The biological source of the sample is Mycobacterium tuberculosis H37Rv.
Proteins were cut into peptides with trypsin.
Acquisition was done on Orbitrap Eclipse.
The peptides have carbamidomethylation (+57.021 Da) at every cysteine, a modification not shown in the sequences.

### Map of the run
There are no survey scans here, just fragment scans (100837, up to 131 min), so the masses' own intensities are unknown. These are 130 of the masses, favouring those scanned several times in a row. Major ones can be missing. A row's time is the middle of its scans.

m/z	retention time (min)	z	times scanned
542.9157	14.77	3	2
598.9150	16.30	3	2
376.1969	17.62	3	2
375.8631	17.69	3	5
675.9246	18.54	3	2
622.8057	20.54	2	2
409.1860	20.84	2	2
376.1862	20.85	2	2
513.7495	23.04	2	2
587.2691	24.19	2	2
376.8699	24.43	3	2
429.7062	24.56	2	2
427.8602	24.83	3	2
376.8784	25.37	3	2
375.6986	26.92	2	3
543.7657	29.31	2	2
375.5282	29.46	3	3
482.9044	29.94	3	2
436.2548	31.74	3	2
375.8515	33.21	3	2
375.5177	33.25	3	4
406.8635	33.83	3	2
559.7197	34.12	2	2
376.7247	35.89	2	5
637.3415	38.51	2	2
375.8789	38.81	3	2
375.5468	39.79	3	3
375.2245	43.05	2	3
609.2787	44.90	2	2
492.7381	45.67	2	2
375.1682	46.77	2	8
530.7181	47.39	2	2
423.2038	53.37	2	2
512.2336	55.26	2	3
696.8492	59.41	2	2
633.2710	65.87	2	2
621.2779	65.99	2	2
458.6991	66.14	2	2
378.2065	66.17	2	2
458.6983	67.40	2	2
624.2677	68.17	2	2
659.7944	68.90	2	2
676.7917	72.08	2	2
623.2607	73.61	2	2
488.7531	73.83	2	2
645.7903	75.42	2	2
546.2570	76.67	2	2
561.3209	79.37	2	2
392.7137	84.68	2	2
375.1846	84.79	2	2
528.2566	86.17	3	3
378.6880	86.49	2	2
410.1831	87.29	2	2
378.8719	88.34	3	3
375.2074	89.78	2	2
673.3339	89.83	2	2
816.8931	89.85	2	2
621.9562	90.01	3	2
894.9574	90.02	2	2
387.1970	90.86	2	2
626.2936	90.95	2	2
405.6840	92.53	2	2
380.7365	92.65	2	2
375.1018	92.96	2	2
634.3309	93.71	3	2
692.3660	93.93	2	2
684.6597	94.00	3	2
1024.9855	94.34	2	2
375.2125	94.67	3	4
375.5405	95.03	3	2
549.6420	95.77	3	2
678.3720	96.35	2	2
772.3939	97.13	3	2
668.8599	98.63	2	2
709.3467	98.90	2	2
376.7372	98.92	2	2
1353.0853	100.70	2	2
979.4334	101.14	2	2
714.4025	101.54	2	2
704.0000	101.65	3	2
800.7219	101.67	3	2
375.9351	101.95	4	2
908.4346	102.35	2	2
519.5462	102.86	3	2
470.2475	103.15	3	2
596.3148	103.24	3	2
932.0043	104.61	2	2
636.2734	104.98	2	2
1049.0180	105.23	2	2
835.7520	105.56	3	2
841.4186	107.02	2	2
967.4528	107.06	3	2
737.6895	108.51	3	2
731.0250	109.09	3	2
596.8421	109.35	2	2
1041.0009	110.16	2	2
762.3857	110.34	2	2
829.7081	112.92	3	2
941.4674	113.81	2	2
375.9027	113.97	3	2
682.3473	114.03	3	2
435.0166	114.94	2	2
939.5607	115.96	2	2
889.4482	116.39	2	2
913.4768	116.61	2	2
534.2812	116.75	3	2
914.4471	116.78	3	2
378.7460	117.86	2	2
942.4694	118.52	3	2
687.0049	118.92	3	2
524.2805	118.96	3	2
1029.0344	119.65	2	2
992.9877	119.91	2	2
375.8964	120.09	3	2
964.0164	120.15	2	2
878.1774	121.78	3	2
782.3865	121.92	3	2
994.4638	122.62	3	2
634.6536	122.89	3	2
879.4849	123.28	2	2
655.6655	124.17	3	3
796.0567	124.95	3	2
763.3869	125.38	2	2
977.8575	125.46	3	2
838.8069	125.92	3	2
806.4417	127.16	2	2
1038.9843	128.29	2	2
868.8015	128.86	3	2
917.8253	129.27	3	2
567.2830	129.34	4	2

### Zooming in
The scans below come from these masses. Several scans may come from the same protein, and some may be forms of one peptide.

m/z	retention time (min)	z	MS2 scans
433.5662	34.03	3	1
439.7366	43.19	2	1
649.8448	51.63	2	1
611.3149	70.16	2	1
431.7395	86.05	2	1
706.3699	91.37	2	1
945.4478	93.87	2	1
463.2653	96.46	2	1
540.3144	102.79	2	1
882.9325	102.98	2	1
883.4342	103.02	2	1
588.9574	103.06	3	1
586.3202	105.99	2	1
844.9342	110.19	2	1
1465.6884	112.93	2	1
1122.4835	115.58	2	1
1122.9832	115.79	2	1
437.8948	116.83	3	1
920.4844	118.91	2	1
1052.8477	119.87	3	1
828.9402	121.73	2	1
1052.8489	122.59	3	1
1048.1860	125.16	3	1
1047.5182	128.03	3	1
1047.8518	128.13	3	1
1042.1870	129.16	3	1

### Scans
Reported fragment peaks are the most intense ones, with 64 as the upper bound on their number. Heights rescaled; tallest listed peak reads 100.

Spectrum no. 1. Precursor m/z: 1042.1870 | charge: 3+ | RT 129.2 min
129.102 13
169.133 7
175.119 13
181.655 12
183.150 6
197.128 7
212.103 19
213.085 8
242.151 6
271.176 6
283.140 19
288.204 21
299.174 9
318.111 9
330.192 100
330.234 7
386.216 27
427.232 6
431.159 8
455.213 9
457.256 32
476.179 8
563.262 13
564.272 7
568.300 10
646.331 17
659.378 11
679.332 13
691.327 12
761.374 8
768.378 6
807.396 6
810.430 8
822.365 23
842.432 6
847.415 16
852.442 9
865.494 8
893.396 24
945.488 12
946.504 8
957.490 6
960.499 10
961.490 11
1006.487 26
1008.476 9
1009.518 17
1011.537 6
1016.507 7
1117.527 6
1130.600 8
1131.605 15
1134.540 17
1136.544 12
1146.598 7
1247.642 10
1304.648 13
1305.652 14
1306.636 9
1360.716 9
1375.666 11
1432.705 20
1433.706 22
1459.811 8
Peak labels:
* 175.119 = y_1 +R
* 288.204 = y_2 +L
* 563.262 = y_4 +CD
* 691.327 = y_5 +Q
* 822.365 = y_6 +M
* 893.396 = y_7 +A
* 1006.487 = y_8 +L
* 1134.540 = y_9 +Q
* 1247.642 = y_10 +L
* 1304.648 = y_11 +G
* 1375.666 = y_12 +A
* 1432.705 = y_13 +G
* 318.111 = b_3 +AMD
* 476.179 = b_5 +AS
* 271.176 = y_2-17
* 1117.527 = y_9-17
* 679.332 = y_12-18^2+
* 242.151 = internal GAI
* 299.174 = internal AIN
* 1305.652 = y_11 13C
* 1433.706 = y_13 13C
First choice: AMDASPMPVVGAINGPAIGAGLQLAMQCDLR - high, 90%
From: Probable enoyl-CoA hydratase EchA6 (echA6, P9WNP1)

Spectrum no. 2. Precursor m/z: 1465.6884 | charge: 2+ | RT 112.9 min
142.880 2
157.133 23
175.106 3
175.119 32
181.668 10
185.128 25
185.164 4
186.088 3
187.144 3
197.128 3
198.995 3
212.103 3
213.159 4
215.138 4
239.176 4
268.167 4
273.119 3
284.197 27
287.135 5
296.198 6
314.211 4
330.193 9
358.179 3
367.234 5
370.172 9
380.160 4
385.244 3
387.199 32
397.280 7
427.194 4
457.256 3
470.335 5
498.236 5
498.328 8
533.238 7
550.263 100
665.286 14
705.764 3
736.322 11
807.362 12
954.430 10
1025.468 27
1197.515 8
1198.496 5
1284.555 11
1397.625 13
Peak labels:
* 175.119 = y_1 +R
* 387.199 = y_3 +PD
* 550.263 = y_4 +Y
* 665.286 = y_5 +D
* 736.322 = y_6 +A
* 807.362 = y_7 +A
* 954.430 = y_8 +F
* 1025.468 = y_9 +A
* 1197.515 = y_11 +GD
* 1284.555 = y_12 +S
* 1397.625 = y_13 +L
* 185.128 = b_2 +AI
* 284.197 = b_3 +V
* 397.280 = b_4 +L
* 498.328 = b_5 +T
* 273.119 = y_2-17
* 370.172 = y_3-17
* 533.238 = y_4-17
* 157.133 = a_2
* 470.335 = a_5
* 185.164 = internal IV-28
* 186.088 = internal GQ
* 187.144 = internal LT-28
* 197.128 = internal LT-18
* 213.159 = internal IV
* 215.138 = internal LT
* 287.135 = internal TGQ
First choice: AIVLTGQGTAFCAGADLSGDAFAADYPDR - very high, 99%
From: Probable enoyl-CoA hydratase EchA6 (echA6, P9WNP1)

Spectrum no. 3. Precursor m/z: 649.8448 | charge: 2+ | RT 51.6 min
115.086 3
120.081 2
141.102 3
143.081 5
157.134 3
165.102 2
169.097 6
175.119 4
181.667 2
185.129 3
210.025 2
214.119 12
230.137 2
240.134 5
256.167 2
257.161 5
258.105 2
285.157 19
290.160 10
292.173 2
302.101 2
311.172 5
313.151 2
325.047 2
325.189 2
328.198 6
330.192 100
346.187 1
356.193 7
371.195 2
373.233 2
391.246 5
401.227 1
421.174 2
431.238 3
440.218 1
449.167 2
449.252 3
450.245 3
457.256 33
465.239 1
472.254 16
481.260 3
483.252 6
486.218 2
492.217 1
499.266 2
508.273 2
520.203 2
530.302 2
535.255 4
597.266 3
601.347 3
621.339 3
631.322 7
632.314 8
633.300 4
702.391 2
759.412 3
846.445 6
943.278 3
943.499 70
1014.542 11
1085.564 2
Peak labels:
* 175.119 = y_1 +R
* 431.238 = y_5
* 530.302 = y_6 +V
* 601.347 = y_7 +A
* 702.391 = y_8 +T
* 759.412 = y_9 +G
* 846.445 = y_10 +S
* 943.499 = y_11 +P
* 472.254 = y_11^2+
* 1014.542 = y_12 +A
* 1085.564 = y_13 +A
* 143.081 = b_2 +AA
* 214.119 = b_3 +A
* 285.157 = b_4 +A
* 356.193 = b_5 +A
* 499.266 = y_12-17^2+
* 115.086 = a_2
* 257.161 = a_4
* 328.198 = a_5
* 240.134 = internal AAP
* 311.172 = internal AAAP
* 313.151 = internal APSG
First choice: AAAAAPSGTAVGAGAR - very high, 99%
From: ESX-1 secretion-associated protein EspK (espK, P9WJC1)

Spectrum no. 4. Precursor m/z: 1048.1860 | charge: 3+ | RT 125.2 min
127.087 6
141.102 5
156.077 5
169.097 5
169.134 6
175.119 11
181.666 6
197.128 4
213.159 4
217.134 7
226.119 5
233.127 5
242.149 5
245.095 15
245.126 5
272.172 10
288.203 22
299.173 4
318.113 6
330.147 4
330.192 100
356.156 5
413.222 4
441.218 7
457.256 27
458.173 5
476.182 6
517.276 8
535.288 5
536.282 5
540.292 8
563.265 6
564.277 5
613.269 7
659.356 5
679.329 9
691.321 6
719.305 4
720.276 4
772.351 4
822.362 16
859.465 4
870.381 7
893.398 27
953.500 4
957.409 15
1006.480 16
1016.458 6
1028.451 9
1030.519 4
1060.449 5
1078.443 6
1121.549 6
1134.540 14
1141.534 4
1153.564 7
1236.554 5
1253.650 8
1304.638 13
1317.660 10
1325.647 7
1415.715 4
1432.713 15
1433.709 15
Peak labels:
* 175.119 = y_1 +R
* 288.203 = y_2 +L
* 563.265 = y_4 +CD
* 691.321 = y_5 +Q
* 822.362 = y_6 +M
* 893.398 = y_7 +A
* 1006.480 = y_8 +L
* 1134.540 = y_9 +Q
* 1304.638 = y_11 +GL
* 1432.713 = y_13 +GA
* 318.113 = b_3 +AMD
* 476.182 = b_5 +AS
* 720.276 = b_7 +PM(+15.99)
* 458.173 = b_5-18
* 226.119 = internal GPA
* 242.149 = internal GAI
* 299.173 = internal AIN
* 441.218 = internal PM(+15.99)PV
* 1433.709 = y_13 13C
First choice: AMDASPM(+15.99)PVVGAINGPAIGAGLQLAMQCDLR at M+2 - high, 85% or another sequence or form - very low, 15%
From: Probable enoyl-CoA hydratase EchA6 (echA6, P9WNP1)

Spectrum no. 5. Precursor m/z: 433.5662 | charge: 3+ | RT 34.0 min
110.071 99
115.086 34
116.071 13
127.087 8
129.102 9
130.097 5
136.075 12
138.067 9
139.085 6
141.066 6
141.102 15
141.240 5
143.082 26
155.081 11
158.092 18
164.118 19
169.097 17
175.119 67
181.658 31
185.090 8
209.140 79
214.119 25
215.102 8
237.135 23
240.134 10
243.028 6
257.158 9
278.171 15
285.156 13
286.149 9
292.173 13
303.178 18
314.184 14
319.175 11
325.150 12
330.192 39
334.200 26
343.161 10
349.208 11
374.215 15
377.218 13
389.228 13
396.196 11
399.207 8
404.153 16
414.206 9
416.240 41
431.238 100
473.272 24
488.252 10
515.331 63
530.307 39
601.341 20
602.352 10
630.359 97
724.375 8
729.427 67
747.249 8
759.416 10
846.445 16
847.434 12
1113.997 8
The same neutral mass as scan 3, in a different charge state, but 18 min earlier. The peaks in common include that scan's b_3, b_4, y_1, y_5, y_6, y_7, y_9 and y_10.
Peak labels:
* 175.119 = y_1 +R
* 303.178 = y_3 +GA
* 374.215 = y_4 +A
* 431.238 = y_5 +G
* 530.307 = y_6 +V
* 601.341 = y_7 +A
* 759.416 = y_9 +GT
* 846.445 = y_10 +S
* 143.082 = b_2 +AA
* 214.119 = b_3 +A
* 285.156 = b_4 +A
* 158.092 = y_1-17
* 286.149 = y_3-17
* 414.206 = y_5-17
* 115.086 = a_2
* 240.134 = internal AAP
* 343.161 = internal PSGT
First choice: AAAAAPSGTAVGAGAR - very high, 99%
From: ESX-1 secretion-associated protein EspK (espK, P9WJC1)

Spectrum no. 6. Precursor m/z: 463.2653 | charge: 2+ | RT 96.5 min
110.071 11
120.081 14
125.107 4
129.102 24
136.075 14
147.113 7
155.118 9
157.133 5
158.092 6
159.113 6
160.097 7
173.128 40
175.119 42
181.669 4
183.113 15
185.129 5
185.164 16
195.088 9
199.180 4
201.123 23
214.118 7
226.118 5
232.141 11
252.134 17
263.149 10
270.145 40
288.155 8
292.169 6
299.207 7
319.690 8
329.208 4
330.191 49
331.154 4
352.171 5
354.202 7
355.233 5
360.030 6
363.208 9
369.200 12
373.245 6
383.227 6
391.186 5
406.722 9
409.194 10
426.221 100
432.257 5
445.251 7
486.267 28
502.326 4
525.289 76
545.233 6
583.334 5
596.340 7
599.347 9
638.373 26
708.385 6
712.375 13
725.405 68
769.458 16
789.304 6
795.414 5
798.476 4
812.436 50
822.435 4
Peak labels:
* 175.119 = y_1 +R
* 232.141 = y_2 +G
* 369.200 = y_3 +H
* 426.221 = y_4 +G
* 525.289 = y_5 +V
* 263.149 = y_5^2+
* 638.373 = y_6 +L
* 319.690 = y_6^2+
* 725.405 = y_7 +S
* 363.208 = y_7^2+
* 812.436 = y_8 +S
* 406.722 = y_8^2+
* 201.123 = b_2 +LS
* 288.155 = b_3 +S
* 158.092 = y_1-17
* 352.171 = y_3-17
* 409.194 = y_4-17
* 708.385 = y_7-17
* 354.202 = y_7-18^2+
* 795.414 = y_8-17
* 183.113 = b_2-18
* 270.145 = b_3-18
* 383.227 = b_4-18
* 173.128 = a_2
* 195.088 = internal GH
* 110.071 = imm(H)
First choice: LSSLVGHGR - very high, 99%
From: Probable enoyl-CoA hydratase EchA6 (echA6, P9WNP1)

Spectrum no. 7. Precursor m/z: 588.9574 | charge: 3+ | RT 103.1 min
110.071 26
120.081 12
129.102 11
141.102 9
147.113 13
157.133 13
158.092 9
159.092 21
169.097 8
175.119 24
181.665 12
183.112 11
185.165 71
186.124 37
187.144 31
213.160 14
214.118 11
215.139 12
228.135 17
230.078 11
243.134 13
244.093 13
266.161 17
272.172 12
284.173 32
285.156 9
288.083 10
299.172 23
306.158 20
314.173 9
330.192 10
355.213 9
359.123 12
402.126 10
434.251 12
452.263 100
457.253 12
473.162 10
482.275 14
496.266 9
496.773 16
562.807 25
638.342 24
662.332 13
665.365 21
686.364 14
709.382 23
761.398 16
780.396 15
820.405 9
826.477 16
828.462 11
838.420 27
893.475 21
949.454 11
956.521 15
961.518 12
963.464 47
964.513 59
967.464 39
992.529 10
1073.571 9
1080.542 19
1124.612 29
Peak labels:
* 147.113 = y_1 +K
* 284.173 = y_2 +H
* 355.213 = y_3 +A
* 452.263 = y_4 +P
* 638.342 = y_5 +W
* 709.382 = y_6 +A
* 838.420 = y_7 +E
* 967.464 = y_8 +E
* 1080.542 = y_9 +I
* 213.160 = b_2 +VL
* 129.102 = y_1-18
* 266.161 = y_2-18
* 434.251 = y_4-18
* 820.405 = y_7-18
* 949.454 = y_8-18
* 780.396 = b_8-18
* 185.165 = a_2
* 244.093 = internal DGA
* 288.083 = internal DDG
* 306.158 = internal PAH
* 314.173 = internal AIE
* 359.123 = internal DDGA
* 402.126 = internal NDDG
* 110.071 = imm(H)
* 159.092 = imm(W)
First choice: VLNDDGAIEEAWPAHK - very high, 99%
From: Probable enoyl-CoA hydratase EchA6 (echA6, P9WNP1)
Looks chimeric with: NVALDLVYDR/2 at m/z 589.31, with y_1 175.119, b_2 214.118, b_3 285.156, y_5 665.365, y_7 893.475, y_8 964.513

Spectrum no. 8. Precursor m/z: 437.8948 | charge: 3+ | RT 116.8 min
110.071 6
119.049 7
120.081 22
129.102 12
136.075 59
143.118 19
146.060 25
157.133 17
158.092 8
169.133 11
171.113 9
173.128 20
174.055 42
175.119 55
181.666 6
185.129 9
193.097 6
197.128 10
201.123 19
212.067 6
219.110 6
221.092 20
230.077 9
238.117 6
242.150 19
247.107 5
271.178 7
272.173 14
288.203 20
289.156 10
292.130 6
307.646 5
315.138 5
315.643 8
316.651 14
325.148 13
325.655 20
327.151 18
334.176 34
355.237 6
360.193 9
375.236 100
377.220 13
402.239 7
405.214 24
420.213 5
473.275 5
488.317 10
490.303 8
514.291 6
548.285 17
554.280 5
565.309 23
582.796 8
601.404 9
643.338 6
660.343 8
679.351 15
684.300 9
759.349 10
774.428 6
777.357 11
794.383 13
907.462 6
Peak labels:
* 175.119 = y_1 +R
* 288.203 = y_2 +I
* 375.236 = y_3 +S
* 565.309 = y_4 +W(+3.99)
* 679.351 = y_5 +N
* 794.383 = y_6 +D
* 907.462 = y_7 +L
* 221.092 = b_2 +YG
* 334.176 = b_3 +L
* 405.214 = b_4 +A
* 158.092 = y_1-17
* 271.178 = y_2-17
* 548.285 = y_4-17
* 777.357 = y_6-17
* 193.097 = a_2
* 377.220 = a_4
* 143.118 = internal GL-28
* 157.133 = internal LA-28
* 171.113 = internal GL
* 173.128 = internal SI-28
* 185.129 = internal LA
* 201.123 = internal SI
* 230.077 = internal DN
* 242.150 = internal GLA
* 136.075 = imm(Y)
First choice: YGLALDNW(+3.99)SIR - high, 90%
From: Probable enoyl-CoA hydratase EchA6 (echA6, P9WNP1)

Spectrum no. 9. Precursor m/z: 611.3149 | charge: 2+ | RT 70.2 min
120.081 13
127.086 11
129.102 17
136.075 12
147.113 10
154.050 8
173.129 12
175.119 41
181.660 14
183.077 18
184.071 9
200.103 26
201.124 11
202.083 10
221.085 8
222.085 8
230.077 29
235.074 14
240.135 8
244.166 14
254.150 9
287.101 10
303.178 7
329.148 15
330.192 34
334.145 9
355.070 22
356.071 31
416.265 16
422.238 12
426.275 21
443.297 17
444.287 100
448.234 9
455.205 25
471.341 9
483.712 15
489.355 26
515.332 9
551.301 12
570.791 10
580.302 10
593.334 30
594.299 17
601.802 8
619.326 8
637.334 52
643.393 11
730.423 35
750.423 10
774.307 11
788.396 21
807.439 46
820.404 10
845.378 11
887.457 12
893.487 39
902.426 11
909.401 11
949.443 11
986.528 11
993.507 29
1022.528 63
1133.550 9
Peak labels:
* 175.119 = y_1 +R
* 303.178 = y_2 +Q
* 416.265 = y_3 +L
* 515.332 = y_4 +V
* 643.393 = y_5 +Q
* 730.423 = y_6 +S
* 893.487 = y_7 +Y
* 1022.528 = y_8 +E
* 200.103 = b_2 +AQ
* 329.148 = b_3 +E
* 1133.550 = y_9-17
* 183.077 = b_2-17
* 902.426 = b_8-17
* 136.075 = imm(Y)
First choice: AQEYSQVLQR - very high, 99%
From: ESX-1 secretion-associated protein EspK (espK, P9WJC1)
Looks chimeric with: NDGEGLGGTFQK/2 at m/z 611.79, with y_1 147.113, b_2 230.077, b_3 287.101, y_3 422.238, y_6 637.334, y_8 807.439, y_10 993.507

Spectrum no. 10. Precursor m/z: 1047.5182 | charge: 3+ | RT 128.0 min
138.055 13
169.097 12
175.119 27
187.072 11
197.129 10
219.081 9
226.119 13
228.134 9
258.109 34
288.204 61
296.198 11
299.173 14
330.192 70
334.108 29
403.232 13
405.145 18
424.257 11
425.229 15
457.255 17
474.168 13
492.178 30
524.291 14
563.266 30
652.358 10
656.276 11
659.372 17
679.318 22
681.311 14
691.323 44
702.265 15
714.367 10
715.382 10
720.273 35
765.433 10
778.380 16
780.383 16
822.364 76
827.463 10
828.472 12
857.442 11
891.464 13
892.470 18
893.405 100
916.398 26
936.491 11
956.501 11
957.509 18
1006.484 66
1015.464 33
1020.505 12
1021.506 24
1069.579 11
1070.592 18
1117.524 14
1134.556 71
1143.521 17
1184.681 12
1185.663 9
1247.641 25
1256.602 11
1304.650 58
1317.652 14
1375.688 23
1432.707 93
Relative to scan 1, the neutral mass is about 15.99 Da heavier. Shared peaks include scan 1's y_4, y_5, y_6, y_7, y_8, y_11, y_12 and y_13. Shifted by that mass: that scan's b_3 to 334.108, b_5 to 492.178.
Peak labels:
* 175.119 = y_1 +R
* 288.204 = y_2 +L
* 403.232 = y_3 +D
* 563.266 = y_4 +C
* 691.323 = y_5 +Q
* 822.364 = y_6 +M
* 893.405 = y_7 +A
* 1006.484 = y_8 +L
* 1304.650 = y_11 +GLQ
* 1375.688 = y_12 +A
* 1432.707 = y_13 +G
* 857.442 = y_16^2+ +PAI
* 936.491 = y_28^3+
* 219.081 = b_2 +AM(+15.99)
* 334.108 = b_3 +D
* 405.145 = b_4 +A
* 492.178 = b_5 +S
* 720.273 = b_7 +PM
* 916.398 = b_9 +PV
* 1015.464 = b_10 +V
* 1143.521 = b_12 +GA
* 1256.602 = b_13 +I
* 1117.524 = y_9-17
* 474.168 = b_5-18
* 656.276 = b_7-64
* 702.265 = b_7-18
* 169.097 = internal PA
* 197.129 = internal PV
* 226.119 = internal GPA
* 228.134 = internal IN
* 296.198 = internal PVV
* 299.173 = internal AIN
* 424.257 = internal PVVGA
* 524.291 = internal PMPVV
First choice: AM(+15.99)DASPMPVVGAINGPAIGAGLQLAMQCDLR - very high, 99%
From: Probable enoyl-CoA hydratase EchA6 (echA6, P9WNP1)
Looks chimeric with: ADAVDDEELLELVEM(+15.99)EVR/2 at m/z 1046.00, with b_2 187.072, b_3 258.109, y_6 778.380, y_7 891.464, y_8 1020.505

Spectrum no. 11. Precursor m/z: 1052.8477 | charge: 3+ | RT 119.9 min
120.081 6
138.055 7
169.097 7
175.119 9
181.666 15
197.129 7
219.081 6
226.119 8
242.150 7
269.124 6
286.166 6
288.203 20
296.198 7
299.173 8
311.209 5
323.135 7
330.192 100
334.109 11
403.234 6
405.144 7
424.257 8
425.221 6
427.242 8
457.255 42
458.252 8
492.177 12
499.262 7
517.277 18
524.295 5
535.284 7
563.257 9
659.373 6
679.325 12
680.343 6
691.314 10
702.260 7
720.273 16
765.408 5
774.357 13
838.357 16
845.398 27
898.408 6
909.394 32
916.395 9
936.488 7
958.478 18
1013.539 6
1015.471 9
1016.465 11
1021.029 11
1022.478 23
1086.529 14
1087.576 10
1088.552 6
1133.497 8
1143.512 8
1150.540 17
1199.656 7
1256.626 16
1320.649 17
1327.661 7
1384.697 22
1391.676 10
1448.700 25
Against scan 10, this peptide measures about 15.99 Da heavier. Recurring here: that scan's b_10, b_12, b_13, y_1, y_2, y_3, y_4 and y_5. Shifted by that mass: that scan's y_6 to 838.357, y_7 to 909.394, y_8 to 1022.478, y_11 to 1320.649, y_12 to 1391.676.
Peak labels:
* 175.119 = y_1 +R
* 288.203 = y_2 +L
* 403.234 = y_3 +D
* 563.257 = y_4 +C
* 691.314 = y_5 +Q
* 838.357 = y_6 +M(+15.99)
* 909.394 = y_7 +A
* 1022.478 = y_8 +L
* 1150.540 = y_9 +Q
* 1320.649 = y_11 +GL
* 1391.676 = y_12 +A
* 1448.700 = y_13 +G
* 219.081 = b_2 +AM(+15.99)
* 334.109 = b_3 +D
* 405.144 = b_4 +A
* 492.177 = b_5 +S
* 720.273 = b_7 +PM
* 916.395 = b_9 +PV
* 1015.471 = b_10 +V
* 1143.512 = b_12 +GA
* 1256.626 = b_13 +I
* 774.357 = y_6-64
* 845.398 = y_7-64
* 958.478 = y_8-64
* 1133.497 = y_9-17
* 1384.697 = y_13-64
* 702.260 = b_7-18
* 226.119 = internal GPA
* 242.150 = internal GAI
* 269.124 = internal NGP
* 296.198 = internal PVV
* 299.173 = internal AIN
* 424.257 = internal PVVGA
* 425.221 = internal PMPV
* 427.242 = internal MPVV
* 524.295 = internal PMPVV
First choice: AM(+15.99)DASPMPVVGAINGPAIGAGLQLAM(+15.99)QCDLR - very high, 99%
From: Probable enoyl-CoA hydratase EchA6 (echA6, P9WNP1)

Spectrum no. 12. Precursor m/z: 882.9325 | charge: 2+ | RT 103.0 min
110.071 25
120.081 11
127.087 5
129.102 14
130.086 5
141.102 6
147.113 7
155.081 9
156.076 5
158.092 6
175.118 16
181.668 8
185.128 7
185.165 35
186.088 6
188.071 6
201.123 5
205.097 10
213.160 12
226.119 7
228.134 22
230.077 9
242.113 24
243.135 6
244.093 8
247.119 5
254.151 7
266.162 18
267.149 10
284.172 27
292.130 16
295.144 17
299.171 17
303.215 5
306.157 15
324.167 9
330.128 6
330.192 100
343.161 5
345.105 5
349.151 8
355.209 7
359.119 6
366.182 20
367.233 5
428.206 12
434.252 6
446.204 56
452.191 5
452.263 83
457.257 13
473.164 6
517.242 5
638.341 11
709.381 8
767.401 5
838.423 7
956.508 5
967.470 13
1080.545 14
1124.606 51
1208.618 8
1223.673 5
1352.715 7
Same neutral mass as scan 7, in a different charge state and at about the same time. Shared peaks include scan 7's y_2, y_3, y_4, y_5, y_6, y_7, y_8 and y_9.
Peak labels:
* 147.113 = y_1 +K
* 284.172 = y_2 +H
* 355.209 = y_3 +A
* 452.263 = y_4 +P
* 638.341 = y_5 +W
* 709.381 = y_6 +A
* 838.423 = y_7 +E
* 967.470 = y_8 +E
* 1080.545 = y_9 +I
* 1208.618 = y_11 +GA
* 213.160 = b_2 +VL
* 129.102 = y_1-18
* 130.086 = y_1-17
* 266.162 = y_2-18
* 267.149 = y_2-17
* 434.252 = y_4-18
* 185.165 = a_2
* 244.093 = internal DGA
* 306.157 = internal PAH
* 330.128 = internal EEA
* 343.161 = internal LND
* 345.105 = internal NDD
* 359.119 = internal DDGA
* 110.071 = imm(H)
First choice: VLNDDGAIEEAWPAHK - very high, 99%
From: Probable enoyl-CoA hydratase EchA6 (echA6, P9WNP1)

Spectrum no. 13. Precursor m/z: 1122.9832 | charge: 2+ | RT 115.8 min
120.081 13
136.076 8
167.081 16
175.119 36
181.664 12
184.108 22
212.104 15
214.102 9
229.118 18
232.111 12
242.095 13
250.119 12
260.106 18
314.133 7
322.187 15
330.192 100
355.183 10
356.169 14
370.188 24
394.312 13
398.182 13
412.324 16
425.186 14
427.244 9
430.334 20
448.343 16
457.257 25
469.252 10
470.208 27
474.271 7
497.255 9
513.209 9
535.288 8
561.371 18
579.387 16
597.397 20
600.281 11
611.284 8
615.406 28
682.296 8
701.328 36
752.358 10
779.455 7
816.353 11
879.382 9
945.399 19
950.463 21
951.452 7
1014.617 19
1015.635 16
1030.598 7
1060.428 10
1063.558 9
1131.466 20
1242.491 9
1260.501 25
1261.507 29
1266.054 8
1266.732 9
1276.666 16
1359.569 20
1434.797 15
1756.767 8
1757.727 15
Peak labels:
* 175.119 = y_1 +R
* 600.281 = y_4 +FYD
* 701.328 = y_5 +T
* 816.353 = y_6 +D
* 945.399 = y_7 +E
* 1060.428 = y_8 +D
* 1131.466 = y_9 +A
* 1260.501 = y_10 +E
* 1359.569 = y_11 +V
* 1756.767 = y_15
* 260.106 = b_2 +QM
* 1242.491 = y_10-18
* 242.095 = b_2-18
* 355.183 = b_3-18
* 356.169 = b_3-17
* 470.208 = b_4-18
* 682.296 = b_7-17
* 232.111 = a_2
* 212.104 = internal PGG
* 398.182 = internal PGGW
* 497.255 = internal PGGWV
* 120.081 = imm(F)
* 136.076 = imm(Y)
* 1261.507 = y_10 13C
First choice: QMLDPGGWVEADEDTFYDR at M+1 - very high, 99%
From: ESX-1 secretion-associated protein EspK (espK, P9WJC1)

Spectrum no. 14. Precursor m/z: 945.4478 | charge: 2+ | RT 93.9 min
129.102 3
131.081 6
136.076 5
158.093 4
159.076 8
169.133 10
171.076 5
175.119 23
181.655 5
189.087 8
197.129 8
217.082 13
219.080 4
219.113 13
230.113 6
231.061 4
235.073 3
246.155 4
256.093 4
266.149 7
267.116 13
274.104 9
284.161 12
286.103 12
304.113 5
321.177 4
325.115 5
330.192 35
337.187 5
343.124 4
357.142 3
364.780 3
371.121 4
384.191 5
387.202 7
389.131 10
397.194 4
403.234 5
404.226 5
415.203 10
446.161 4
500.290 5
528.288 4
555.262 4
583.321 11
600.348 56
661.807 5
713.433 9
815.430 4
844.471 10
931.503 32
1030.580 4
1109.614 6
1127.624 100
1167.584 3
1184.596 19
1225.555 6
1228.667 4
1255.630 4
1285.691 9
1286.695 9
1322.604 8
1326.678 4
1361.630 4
Peak labels:
* 175.119 = y_1 +R
* 246.155 = y_2 +A
* 404.226 = y_4 +SA
* 600.348 = y_6 +PV
* 713.433 = y_7 +I
* 844.471 = y_8 +M
* 931.503 = y_9 +S
* 1030.580 = y_10 +V
* 1127.624 = y_11 +P
* 1228.667 = y_12 +T
* 1285.691 = y_13 +G
* 217.082 = b_2 +SE
* 304.113 = b_3 +S
* 158.093 = y_1-17
* 387.202 = y_4-17
* 583.321 = y_6-17
* 1109.614 = y_11-18
* 286.103 = b_3-18
* 357.142 = b_4-18
* 189.087 = a_2
* 131.081 = internal SA-28
* 159.076 = internal SA
* 169.133 = internal PV-28
* 197.129 = internal PV
* 219.080 = internal SM
* 230.113 = internal SAA
* 231.061 = internal DD
* 256.093 = internal SAD-18
* 266.149 = internal PVS-18
* 274.104 = internal SAD
* 284.161 = internal PVS
* 389.131 = internal SADD
* 415.203 = internal PVSM
* 528.288 = internal PVSMI
* 1286.695 = y_13 13C
First choice: SESADDGTPVSMIPVSAAR - very high, 99%
From: ESX-1 secretion-associated protein EspK (espK, P9WJC1)

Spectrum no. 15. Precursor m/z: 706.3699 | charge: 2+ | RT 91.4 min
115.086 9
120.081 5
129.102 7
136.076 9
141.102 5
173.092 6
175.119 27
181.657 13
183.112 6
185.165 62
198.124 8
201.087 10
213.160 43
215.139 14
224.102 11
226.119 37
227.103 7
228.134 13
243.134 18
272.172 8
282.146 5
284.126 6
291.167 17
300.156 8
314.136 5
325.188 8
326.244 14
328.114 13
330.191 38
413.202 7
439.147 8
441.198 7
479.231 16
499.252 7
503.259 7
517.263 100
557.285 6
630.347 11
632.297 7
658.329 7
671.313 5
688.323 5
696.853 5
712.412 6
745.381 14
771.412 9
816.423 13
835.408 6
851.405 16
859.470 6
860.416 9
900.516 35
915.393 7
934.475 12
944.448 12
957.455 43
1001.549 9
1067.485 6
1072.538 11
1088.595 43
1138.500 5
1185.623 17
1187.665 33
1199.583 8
Peak labels:
* 291.167 = y_3 +SGK
* 517.263 = y_5 +PE
* 630.347 = y_6 +I
* 745.381 = y_7 +D
* 957.455 = y_9 +PD
* 479.231 = y_9^2+
* 1199.583 = y_11 +LE
* 213.160 = b_2 +IV
* 326.244 = b_3 +L
* 129.102 = y_1-18
* 499.252 = y_5-18
* 185.165 = a_2
* 314.136 = internal PES
* 328.114 = internal PDD
* 441.198 = internal PDDI
First choice: IVLEPDDIPESGK - very high, 99%
From: ESX-1 secretion-associated protein EspK (espK, P9WJC1)

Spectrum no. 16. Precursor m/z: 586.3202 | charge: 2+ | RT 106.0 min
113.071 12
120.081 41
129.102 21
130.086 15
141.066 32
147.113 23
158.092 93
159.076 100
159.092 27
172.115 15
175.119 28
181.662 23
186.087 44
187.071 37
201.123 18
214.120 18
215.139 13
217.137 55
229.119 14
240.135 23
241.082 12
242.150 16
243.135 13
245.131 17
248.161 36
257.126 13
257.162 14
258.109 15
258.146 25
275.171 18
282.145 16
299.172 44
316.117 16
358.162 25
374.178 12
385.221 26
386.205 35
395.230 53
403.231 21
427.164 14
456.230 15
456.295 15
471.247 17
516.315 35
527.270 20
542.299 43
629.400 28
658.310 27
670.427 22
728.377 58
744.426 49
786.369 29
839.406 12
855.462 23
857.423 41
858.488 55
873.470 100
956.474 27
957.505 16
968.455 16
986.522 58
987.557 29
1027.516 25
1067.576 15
Peak labels:
* 147.113 = y_1 +K
* 275.171 = y_2 +Q
* 403.231 = y_3 +Q
* 516.315 = y_4 +L
* 629.400 = y_5 +L
* 744.426 = y_6 +D
* 873.470 = y_7 +E
* 186.087 = b_2 +NA
* 299.172 = b_3 +L
* 129.102 = y_1-18
* 130.086 = y_1-17
* 257.162 = y_2-18
* 258.146 = y_2-17
* 385.221 = y_3-18
* 386.205 = y_3-17
* 855.462 = y_7-18
* 282.145 = b_3-17
* 158.092 = a_2
* 358.162 = internal LED
* 471.247 = internal LEDL
First choice: NALEDLLQQK - very high, 99%
From: ESX-1 secretion-associated protein EspK (espK, P9WJC1)
Looks chimeric with: MLEVEQAGIQMAGHSR/3 at m/z 586.29, with y_1 175.119, b_2 245.131, b_3 374.178, y_4 456.230, y_5 527.270, y_6 658.310, y_7 786.369, y_9 956.474, y_10 1027.516

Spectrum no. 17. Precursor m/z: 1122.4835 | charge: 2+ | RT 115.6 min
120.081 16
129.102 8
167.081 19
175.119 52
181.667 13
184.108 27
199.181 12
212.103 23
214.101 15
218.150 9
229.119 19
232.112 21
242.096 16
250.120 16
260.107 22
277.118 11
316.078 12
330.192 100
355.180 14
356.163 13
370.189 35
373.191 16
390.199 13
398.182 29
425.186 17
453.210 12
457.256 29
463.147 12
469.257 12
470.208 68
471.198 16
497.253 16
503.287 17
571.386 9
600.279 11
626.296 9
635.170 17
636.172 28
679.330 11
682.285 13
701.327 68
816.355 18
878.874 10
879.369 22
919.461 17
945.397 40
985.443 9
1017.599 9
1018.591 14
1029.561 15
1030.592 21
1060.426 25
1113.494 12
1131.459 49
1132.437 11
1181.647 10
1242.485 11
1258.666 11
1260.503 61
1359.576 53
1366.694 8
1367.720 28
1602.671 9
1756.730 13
Peak labels:
* 175.119 = y_1 +R
* 453.210 = y_3 +YD
* 600.279 = y_4 +F
* 701.327 = y_5 +T
* 816.355 = y_6 +D
* 945.397 = y_7 +E
* 1060.426 = y_8 +D
* 1131.459 = y_9 +A
* 1260.503 = y_10 +E
* 1359.576 = y_11 +V
* 1602.671 = y_13 +GW
* 878.874 = y_15^2+ +PG
* 260.107 = b_2 +QM
* 373.191 = b_3 +L
* 1242.485 = y_10-18
* 242.096 = b_2-18
* 355.180 = b_3-18
* 356.163 = b_3-17
* 470.208 = b_4-18
* 682.285 = b_7-17
* 232.112 = a_2
* 212.103 = internal PGG
* 229.119 = internal LD
* 398.182 = internal PGGW
* 497.253 = internal PGGWV
* 626.296 = internal PGGWVE
* 120.081 = imm(F)
First choice: QMLDPGGWVEADEDTFYDR - very high, 99%
From: ESX-1 secretion-associated protein EspK (espK, P9WJC1)

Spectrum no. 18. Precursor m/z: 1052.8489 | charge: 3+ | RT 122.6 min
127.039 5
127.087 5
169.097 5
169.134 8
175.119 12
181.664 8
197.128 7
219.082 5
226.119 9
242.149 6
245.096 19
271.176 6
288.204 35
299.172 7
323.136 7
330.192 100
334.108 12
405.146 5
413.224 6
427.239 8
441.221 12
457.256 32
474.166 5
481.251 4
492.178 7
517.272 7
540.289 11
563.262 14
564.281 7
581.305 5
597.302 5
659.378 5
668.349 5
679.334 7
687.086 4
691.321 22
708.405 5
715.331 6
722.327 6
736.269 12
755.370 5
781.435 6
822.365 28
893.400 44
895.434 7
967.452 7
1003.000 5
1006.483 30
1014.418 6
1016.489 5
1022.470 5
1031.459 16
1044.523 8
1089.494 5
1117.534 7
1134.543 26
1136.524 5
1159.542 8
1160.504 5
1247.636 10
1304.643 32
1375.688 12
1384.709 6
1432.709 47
Same precursor as scan 11, but 3 min later. A modification may sit on another residue here, which would move the fragments between the two sites. Recurring here: scan 11's b_2, b_3, b_4, b_5, y_1, y_2, y_4 and y_5.
Peak labels:
* 175.119 = y_1 +R
* 288.204 = y_2 +L
* 563.262 = y_4 +CD
* 691.321 = y_5 +Q
* 822.365 = y_6 +M
* 893.400 = y_7 +A
* 1006.483 = y_8 +L
* 1134.543 = y_9 +Q
* 1247.636 = y_10 +L
* 1304.643 = y_11 +G
* 1375.688 = y_12 +A
* 1432.709 = y_13 +G
* 219.082 = b_2 +AM(+15.99)
* 334.108 = b_3 +D
* 405.146 = b_4 +A
* 492.178 = b_5 +S
* 736.269 = b_7 +PM(+15.99)
* 1031.459 = b_10 +PVV
* 271.176 = y_2-17
* 474.166 = b_5-18
* 169.097 = internal PA
* 169.134 = internal PV-28
* 197.128 = internal PV
* 226.119 = internal GPA
* 242.149 = internal LQ
* 245.096 = internal PM(+15.99)
* 299.172 = internal AIN
* 441.221 = internal PM(+15.99)PV
* 540.289 = internal PM(+15.99)PVV
First choice: AM(+15.99)DASPM(+15.99)PVVGAINGPAIGAGLQLAMQCDLR - very high, 99%
From: Probable enoyl-CoA hydratase EchA6 (echA6, P9WNP1)

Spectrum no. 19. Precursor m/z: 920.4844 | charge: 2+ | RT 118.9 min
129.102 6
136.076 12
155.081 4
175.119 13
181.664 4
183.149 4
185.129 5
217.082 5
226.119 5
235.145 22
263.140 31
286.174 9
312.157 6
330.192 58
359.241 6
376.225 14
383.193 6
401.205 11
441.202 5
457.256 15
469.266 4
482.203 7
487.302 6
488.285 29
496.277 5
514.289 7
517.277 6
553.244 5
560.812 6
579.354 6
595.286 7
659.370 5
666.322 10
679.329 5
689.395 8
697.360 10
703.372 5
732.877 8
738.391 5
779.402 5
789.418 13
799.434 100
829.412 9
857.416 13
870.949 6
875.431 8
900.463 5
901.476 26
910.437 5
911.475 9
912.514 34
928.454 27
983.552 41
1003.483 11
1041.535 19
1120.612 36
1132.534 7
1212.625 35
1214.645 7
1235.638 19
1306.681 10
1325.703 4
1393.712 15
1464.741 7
Peak labels:
* 175.119 = y_1 +R
* 359.241 = y_3 +IA
* 488.285 = y_4 +E
* 799.434 = y_7 +PVD
* 912.514 = y_8 +I
* 983.552 = y_9 +A
* 1120.612 = y_10 +H
* 560.812 = y_10^2+
* 1235.638 = y_11 +D
* 1306.681 = y_12 +A
* 1393.712 = y_13 +S
* 697.360 = y_13^2+
* 1464.741 = y_14 +A
* 732.877 = y_14^2+
* 789.418 = y_15^2+ +L
* 870.949 = y_16^2+ +Y
* 263.140 = b_2 +VY
* 376.225 = b_3 +L
* 857.416 = b_8
* 928.454 = b_9 +A
* 1041.535 = b_10 +I
* 910.437 = b_9-18
* 235.145 = a_2
* 900.463 = a_9
* 911.475 = precursor-18^2+
* 185.129 = internal LA
* 312.157 = internal PVD
* 441.202 = internal PVDE
* 136.076 = imm(Y)
First choice: VYLASADHAIPVDEIAR - very high, 99%
From: ESX-1 secretion-associated protein EspK (espK, P9WJC1)

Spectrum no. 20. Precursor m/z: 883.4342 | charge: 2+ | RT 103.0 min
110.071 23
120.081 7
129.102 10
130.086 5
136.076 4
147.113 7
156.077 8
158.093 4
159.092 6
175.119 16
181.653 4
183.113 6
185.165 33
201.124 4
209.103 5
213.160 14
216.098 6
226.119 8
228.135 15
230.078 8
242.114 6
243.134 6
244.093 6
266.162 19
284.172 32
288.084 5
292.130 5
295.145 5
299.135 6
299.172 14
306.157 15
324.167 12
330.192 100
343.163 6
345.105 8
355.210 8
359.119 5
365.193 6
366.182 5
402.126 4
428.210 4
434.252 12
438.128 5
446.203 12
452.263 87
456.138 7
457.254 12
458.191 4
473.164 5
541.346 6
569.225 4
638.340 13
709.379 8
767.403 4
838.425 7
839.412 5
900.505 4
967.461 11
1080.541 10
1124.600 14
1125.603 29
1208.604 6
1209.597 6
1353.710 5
Peak labels:
* 147.113 = y_1 +K
* 284.172 = y_2 +H
* 355.210 = y_3 +A
* 452.263 = y_4 +P
* 638.340 = y_5 +W
* 709.379 = y_6 +A
* 838.425 = y_7 +E
* 967.461 = y_8 +E
* 1080.541 = y_9 +I
* 1208.604 = y_11 +GA
* 213.160 = b_2 +VL
* 129.102 = y_1-18
* 130.086 = y_1-17
* 266.162 = y_2-18
* 434.252 = y_4-18
* 185.165 = a_2
* 244.093 = internal DGA
* 288.084 = internal DDG
* 306.157 = internal PAH
* 343.163 = internal LND
* 345.105 = internal NDD
* 359.119 = internal DDGA
* 402.126 = internal NDDG
* 458.191 = internal LNDD
* 110.071 = imm(H)
* 159.092 = imm(W)
* 1209.597 = y_11 13C
First choice: VLNDDGAIEEAWPAHK at M+1 - very high, 99%
From: Probable enoyl-CoA hydratase EchA6 (echA6, P9WNP1)

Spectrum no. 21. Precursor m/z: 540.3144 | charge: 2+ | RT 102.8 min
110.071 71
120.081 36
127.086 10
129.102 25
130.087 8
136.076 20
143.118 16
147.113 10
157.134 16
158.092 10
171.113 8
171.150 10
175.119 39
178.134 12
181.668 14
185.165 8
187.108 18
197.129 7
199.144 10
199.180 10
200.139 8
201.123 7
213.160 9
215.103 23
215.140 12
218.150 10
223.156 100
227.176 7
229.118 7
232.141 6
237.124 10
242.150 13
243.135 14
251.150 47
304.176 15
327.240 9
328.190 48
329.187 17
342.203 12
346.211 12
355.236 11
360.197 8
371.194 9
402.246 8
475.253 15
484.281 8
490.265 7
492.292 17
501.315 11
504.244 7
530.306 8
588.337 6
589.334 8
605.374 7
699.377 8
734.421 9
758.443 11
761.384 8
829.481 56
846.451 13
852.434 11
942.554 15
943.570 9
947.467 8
Peak labels:
* 147.113 = y_1 +K
* 218.150 = y_2 +A
* 346.211 = y_3 +Q
* 475.253 = y_4 +E
* 588.337 = y_5 +I
* 758.443 = y_7 +GL
* 829.481 = y_8 +A
* 942.554 = y_9 +I
* 251.150 = b_2 +HI
* 492.292 = b_5 +AGL
* 605.374 = b_6 +I
* 734.421 = b_7 +E
* 129.102 = y_1-18
* 130.087 = y_1-17
* 200.139 = y_2-18
* 201.123 = y_2-17
* 329.187 = y_3-17
* 342.203 = y_6-18^2+
* 304.176 = b_3-18
* 223.156 = a_2
* 143.118 = internal GL-28
* 171.113 = internal GL
* 199.180 = internal LI-28
* 215.140 = internal IE-28
* 227.176 = internal LI
* 242.150 = internal IAG
* 243.135 = internal IE
* 355.236 = internal IAGL
* 371.194 = internal IEQ
* 110.071 = imm(H)
First choice: HIAGLIEQAK - very high, 99%
From: ESX-1 secretion-associated protein EspK (espK, P9WJC1)

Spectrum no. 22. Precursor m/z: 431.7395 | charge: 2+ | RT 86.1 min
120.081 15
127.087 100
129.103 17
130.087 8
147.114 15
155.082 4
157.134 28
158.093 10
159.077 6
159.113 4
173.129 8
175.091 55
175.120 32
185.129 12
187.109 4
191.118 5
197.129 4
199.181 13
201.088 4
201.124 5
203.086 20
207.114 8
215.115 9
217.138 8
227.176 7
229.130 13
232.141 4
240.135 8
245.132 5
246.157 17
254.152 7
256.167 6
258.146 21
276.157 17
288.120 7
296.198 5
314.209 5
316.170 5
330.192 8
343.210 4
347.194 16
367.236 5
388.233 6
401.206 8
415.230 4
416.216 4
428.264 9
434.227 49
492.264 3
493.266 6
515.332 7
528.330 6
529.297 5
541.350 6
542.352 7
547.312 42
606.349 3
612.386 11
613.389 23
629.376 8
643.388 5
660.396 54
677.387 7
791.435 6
Peak labels:
* 147.114 = y_1 +K
* 276.157 = y_2 +E
* 347.194 = y_3 +A
* 434.227 = y_4 +S
* 547.312 = y_5 +L
* 660.396 = y_6 +L
* 791.435 = y_7 +M
* 203.086 = b_2 +AM
* 316.170 = b_3 +L
* 129.103 = y_1-18
* 130.087 = y_1-17
* 258.146 = y_2-18
* 416.216 = y_4-18
* 529.297 = y_5-18
* 175.091 = a_2
* 288.120 = internal SAE
* 296.198 = internal LLS-18
* 314.209 = internal LLS
* 401.206 = internal LSAE
First choice: AMLLSAEK - very high, 99%
From: Probable enoyl-CoA hydratase EchA6 (echA6, P9WNP1)

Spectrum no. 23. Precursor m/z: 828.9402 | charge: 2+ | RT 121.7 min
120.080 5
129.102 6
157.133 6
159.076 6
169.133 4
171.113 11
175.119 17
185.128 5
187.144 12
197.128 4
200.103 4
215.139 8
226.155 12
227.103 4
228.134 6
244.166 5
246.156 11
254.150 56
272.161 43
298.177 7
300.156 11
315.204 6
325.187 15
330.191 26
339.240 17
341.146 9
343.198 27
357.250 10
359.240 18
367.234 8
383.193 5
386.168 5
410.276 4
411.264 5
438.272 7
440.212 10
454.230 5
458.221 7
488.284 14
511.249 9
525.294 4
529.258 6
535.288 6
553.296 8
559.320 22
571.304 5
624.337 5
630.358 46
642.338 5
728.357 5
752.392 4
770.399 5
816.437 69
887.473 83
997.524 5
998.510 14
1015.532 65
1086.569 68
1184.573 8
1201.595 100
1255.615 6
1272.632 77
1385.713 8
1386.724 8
Peak labels:
* 175.119 = y_1 +R
* 246.156 = y_2 +A
* 359.240 = y_3 +I
* 488.284 = y_4 +E
* 559.320 = y_5 +A
* 630.358 = y_6 +A
* 816.437 = y_7 +W
* 887.473 = y_8 +A
* 1015.532 = y_9 +Q
* 1086.569 = y_10 +A
* 1201.595 = y_11 +D
* 1272.632 = y_12 +A
* 1385.713 = y_13 +L
* 171.113 = b_2 +IG
* 272.161 = b_3 +T
* 571.304 = b_6 +LAD
* 770.399 = b_8 +AQ
* 997.524 = y_9-18
* 998.510 = y_9-17
* 1184.573 = y_11-17
* 1255.615 = y_12-17
* 254.150 = b_3-18
* 367.234 = b_4-18
* 438.272 = b_5-18
* 553.296 = b_6-18
* 624.337 = b_7-18
* 752.392 = b_8-18
* 244.166 = a_3
* 157.133 = internal LA-28
* 159.076 = internal GT
* 185.128 = internal LA
* 187.144 = internal TL-28
* 197.128 = internal TL-18
* 200.103 = internal AQ
* 215.139 = internal TL
* 300.156 = internal LAD
* 343.198 = internal GTLA
* 386.168 = internal ADAQ
* 1386.724 = y_13 13C
First choice: IGTLADAQAWAAEIAR - very high, 99%
From: Probable enoyl-CoA hydratase EchA6 (echA6, P9WNP1)

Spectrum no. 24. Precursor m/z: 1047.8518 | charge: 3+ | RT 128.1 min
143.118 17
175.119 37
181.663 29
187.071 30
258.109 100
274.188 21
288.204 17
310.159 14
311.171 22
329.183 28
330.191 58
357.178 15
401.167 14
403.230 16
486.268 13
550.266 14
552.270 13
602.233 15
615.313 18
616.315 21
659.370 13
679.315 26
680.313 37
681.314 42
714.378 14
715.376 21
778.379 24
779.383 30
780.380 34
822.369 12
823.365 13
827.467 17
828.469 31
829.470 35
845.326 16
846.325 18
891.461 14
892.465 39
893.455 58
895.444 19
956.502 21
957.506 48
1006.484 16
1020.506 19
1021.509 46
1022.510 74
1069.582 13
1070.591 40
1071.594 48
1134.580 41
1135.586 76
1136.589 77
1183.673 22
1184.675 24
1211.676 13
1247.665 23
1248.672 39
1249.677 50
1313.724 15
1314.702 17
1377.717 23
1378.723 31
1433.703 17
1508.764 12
Peak labels:
* 175.119 = y_1 +R
* 288.204 = y_2 +L
* 403.230 = y_3 +D
* 822.369 = y_6 +MQC
* 1006.484 = y_8 +LA
* 615.313 = y_10-18^2+
* 823.365 = y_6 13C
First choice: AMDASPM(+15.99)PVVGAINGPAIGAGLQLAMQCDLR at M+1 - very low, 30% or AM(+15.99)DASPMPVVGAINGPAIGAGLQLAMQCDLR at M+1 - very low, 20% or SVAAADRNSGTAITNDIGHLRTASGQTDVSR - very low, 10% or another sequence or form - low, 40%
From: Probable enoyl-CoA hydratase EchA6 (echA6, P9WNP1), if the peptide is right

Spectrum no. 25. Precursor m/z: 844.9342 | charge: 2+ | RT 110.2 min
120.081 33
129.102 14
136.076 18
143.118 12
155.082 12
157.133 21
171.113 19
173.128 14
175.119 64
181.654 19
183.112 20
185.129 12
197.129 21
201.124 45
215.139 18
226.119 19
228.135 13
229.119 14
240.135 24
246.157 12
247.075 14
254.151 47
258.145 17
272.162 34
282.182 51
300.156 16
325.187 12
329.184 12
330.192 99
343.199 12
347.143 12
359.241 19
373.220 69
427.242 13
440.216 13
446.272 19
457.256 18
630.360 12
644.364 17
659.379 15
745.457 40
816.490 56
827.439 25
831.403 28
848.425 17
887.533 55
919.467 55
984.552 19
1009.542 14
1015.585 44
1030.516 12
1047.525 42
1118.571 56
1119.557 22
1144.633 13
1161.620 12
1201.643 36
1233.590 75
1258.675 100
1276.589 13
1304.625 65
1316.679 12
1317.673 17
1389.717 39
Relative to scan 23, the neutral mass is about 31.99 Da heavier. The peaks in common include scan 23's b_2, b_3, y_1, y_2, y_3 and y_6. Moved by the same mass: that scan's y_7 to 848.425, y_8 to 919.467, y_9 to 1047.525, y_10 to 1118.571, y_11 to 1233.590.
Peak labels:
* 175.119 = y_1 +R
* 246.157 = y_2 +A
* 359.241 = y_3 +I
* 630.360 = y_6 +AAE
* 848.425 = y_7 +W(+31.99)
* 919.467 = y_8 +A
* 1047.525 = y_9 +Q
* 1118.571 = y_10 +A
* 1233.590 = y_11 +D
* 1304.625 = y_12 +A
* 171.113 = b_2 +IG
* 272.162 = b_3 +T
* 831.403 = y_7-17
* 254.151 = b_3-18
* 143.118 = a_2
* 300.156 = internal LAD
* 343.199 = internal GTLA
First choice: IGTLADAQAW(+31.99)AAEIAR - high, 90%
From: Probable enoyl-CoA hydratase EchA6 (echA6, P9WNP1)

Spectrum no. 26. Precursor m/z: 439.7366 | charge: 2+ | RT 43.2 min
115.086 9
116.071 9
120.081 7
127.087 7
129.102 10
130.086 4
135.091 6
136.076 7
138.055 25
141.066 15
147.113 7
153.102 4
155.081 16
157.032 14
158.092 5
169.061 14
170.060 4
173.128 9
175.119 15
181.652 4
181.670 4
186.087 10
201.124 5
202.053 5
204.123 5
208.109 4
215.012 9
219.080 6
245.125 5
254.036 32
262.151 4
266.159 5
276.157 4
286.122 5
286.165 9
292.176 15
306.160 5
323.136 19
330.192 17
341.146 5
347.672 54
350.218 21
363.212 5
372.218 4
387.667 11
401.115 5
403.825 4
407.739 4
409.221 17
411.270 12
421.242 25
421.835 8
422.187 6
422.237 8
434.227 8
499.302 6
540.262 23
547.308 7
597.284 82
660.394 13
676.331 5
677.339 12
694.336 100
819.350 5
Compared with scan 22, this peptide measures about 15.99 Da heavier. Shared peaks include that scan's y_1, y_2, y_4, y_5 and y_6. Moved by the same mass: that scan's b_2 to 219.080.
Peak labels:
* 147.113 = y_1 +K
* 276.157 = y_2 +E
* 434.227 = y_4 +SA
* 547.308 = y_5 +L
* 660.394 = y_6 +L
* 219.080 = b_2 +AM(+15.99)
* 129.102 = y_1-18
* 130.086 = y_1-17
* 155.081 = b_2-64
* 407.739 = precursor-64^2+
First choice: AM(+15.99)LLSAEK - high, 90%
From: Probable enoyl-CoA hydratase EchA6 (echA6, P9WNP1)
Looks chimeric with: ANPGMFSR/2 at m/z 440.21, with y_1 175.119, b_2 186.087, y_2 262.151, y_3 409.221, y_4 540.262, y_5 597.284, y_6 694.336

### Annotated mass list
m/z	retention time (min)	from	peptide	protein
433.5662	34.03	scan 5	AAAAAPSGTAVGAGAR	espK
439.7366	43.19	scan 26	AM(+15.99)LLSAEK	echA6
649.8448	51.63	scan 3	AAAAAPSGTAVGAGAR	espK
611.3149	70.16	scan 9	AQEYSQVLQR	espK
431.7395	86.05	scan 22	AMLLSAEK	echA6
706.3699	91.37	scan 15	IVLEPDDIPESGK	espK
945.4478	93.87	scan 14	SESADDGTPVSMIPVSAAR	espK
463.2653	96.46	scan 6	LSSLVGHGR	echA6
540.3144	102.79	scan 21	HIAGLIEQAK	espK
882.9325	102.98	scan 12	VLNDDGAIEEAWPAHK	echA6
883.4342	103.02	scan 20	VLNDDGAIEEAWPAHK at M+1	echA6
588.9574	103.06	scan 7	VLNDDGAIEEAWPAHK	echA6
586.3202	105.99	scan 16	NALEDLLQQK	espK
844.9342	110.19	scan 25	IGTLADAQAW(+31.99)AAEIAR	echA6
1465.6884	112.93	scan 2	AIVLTGQGTAFCAGADLSGDAFAADYPDR	echA6
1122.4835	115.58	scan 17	QMLDPGGWVEADEDTFYDR	espK
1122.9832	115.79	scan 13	QMLDPGGWVEADEDTFYDR at M+1	espK
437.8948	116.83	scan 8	YGLALDNW(+3.99)SIR	echA6
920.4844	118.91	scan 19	VYLASADHAIPVDEIAR	espK
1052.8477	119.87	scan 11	AM(+15.99)DASPMPVVGAINGPAIGAGLQLAM(+15.99)QCDLR	echA6
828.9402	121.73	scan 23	IGTLADAQAWAAEIAR	echA6
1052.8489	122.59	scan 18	AM(+15.99)DASPM(+15.99)PVVGAINGPAIGAGLQLAMQCDLR	echA6
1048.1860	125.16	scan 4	AMDASPM(+15.99)PVVGAINGPAIGAGLQLAMQCDLR at M+2	echA6
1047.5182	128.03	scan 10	AM(+15.99)DASPMPVVGAINGPAIGAGLQLAMQCDLR	echA6
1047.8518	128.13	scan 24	AMDASPM(+15.99)PVVGAINGPAIGAGLQLAMQCDLR at M+1 (only a guess)	echA6, if the peptide is right
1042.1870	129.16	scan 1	AMDASPMPVVGAINGPAIGAGLQLAMQCDLR	echA6

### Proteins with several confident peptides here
- Scans 1, 2, 4, 6, 7, 8, 10, 11, 12, 18, 20, 22, 23, 25 and 26: 7 peptides of Probable enoyl-CoA hydratase EchA6 (echA6, P9WNP1). These scans cover residues 46-74, 81-111, 126-136, 138-146, 149-156, 171-186 and 198-213 of its 243 residues. Scan 24 may belong here too.
- Scans 3, 5, 9, 13, 14, 15, 16, 17, 19 and 21: 8 peptides of ESX-1 secretion-associated protein EspK (espK, P9WJC1). These scans cover residues 13-41, 97-106, 171-180, 375-390, 448-466, 542-558 and 598-610 of its 729 residues.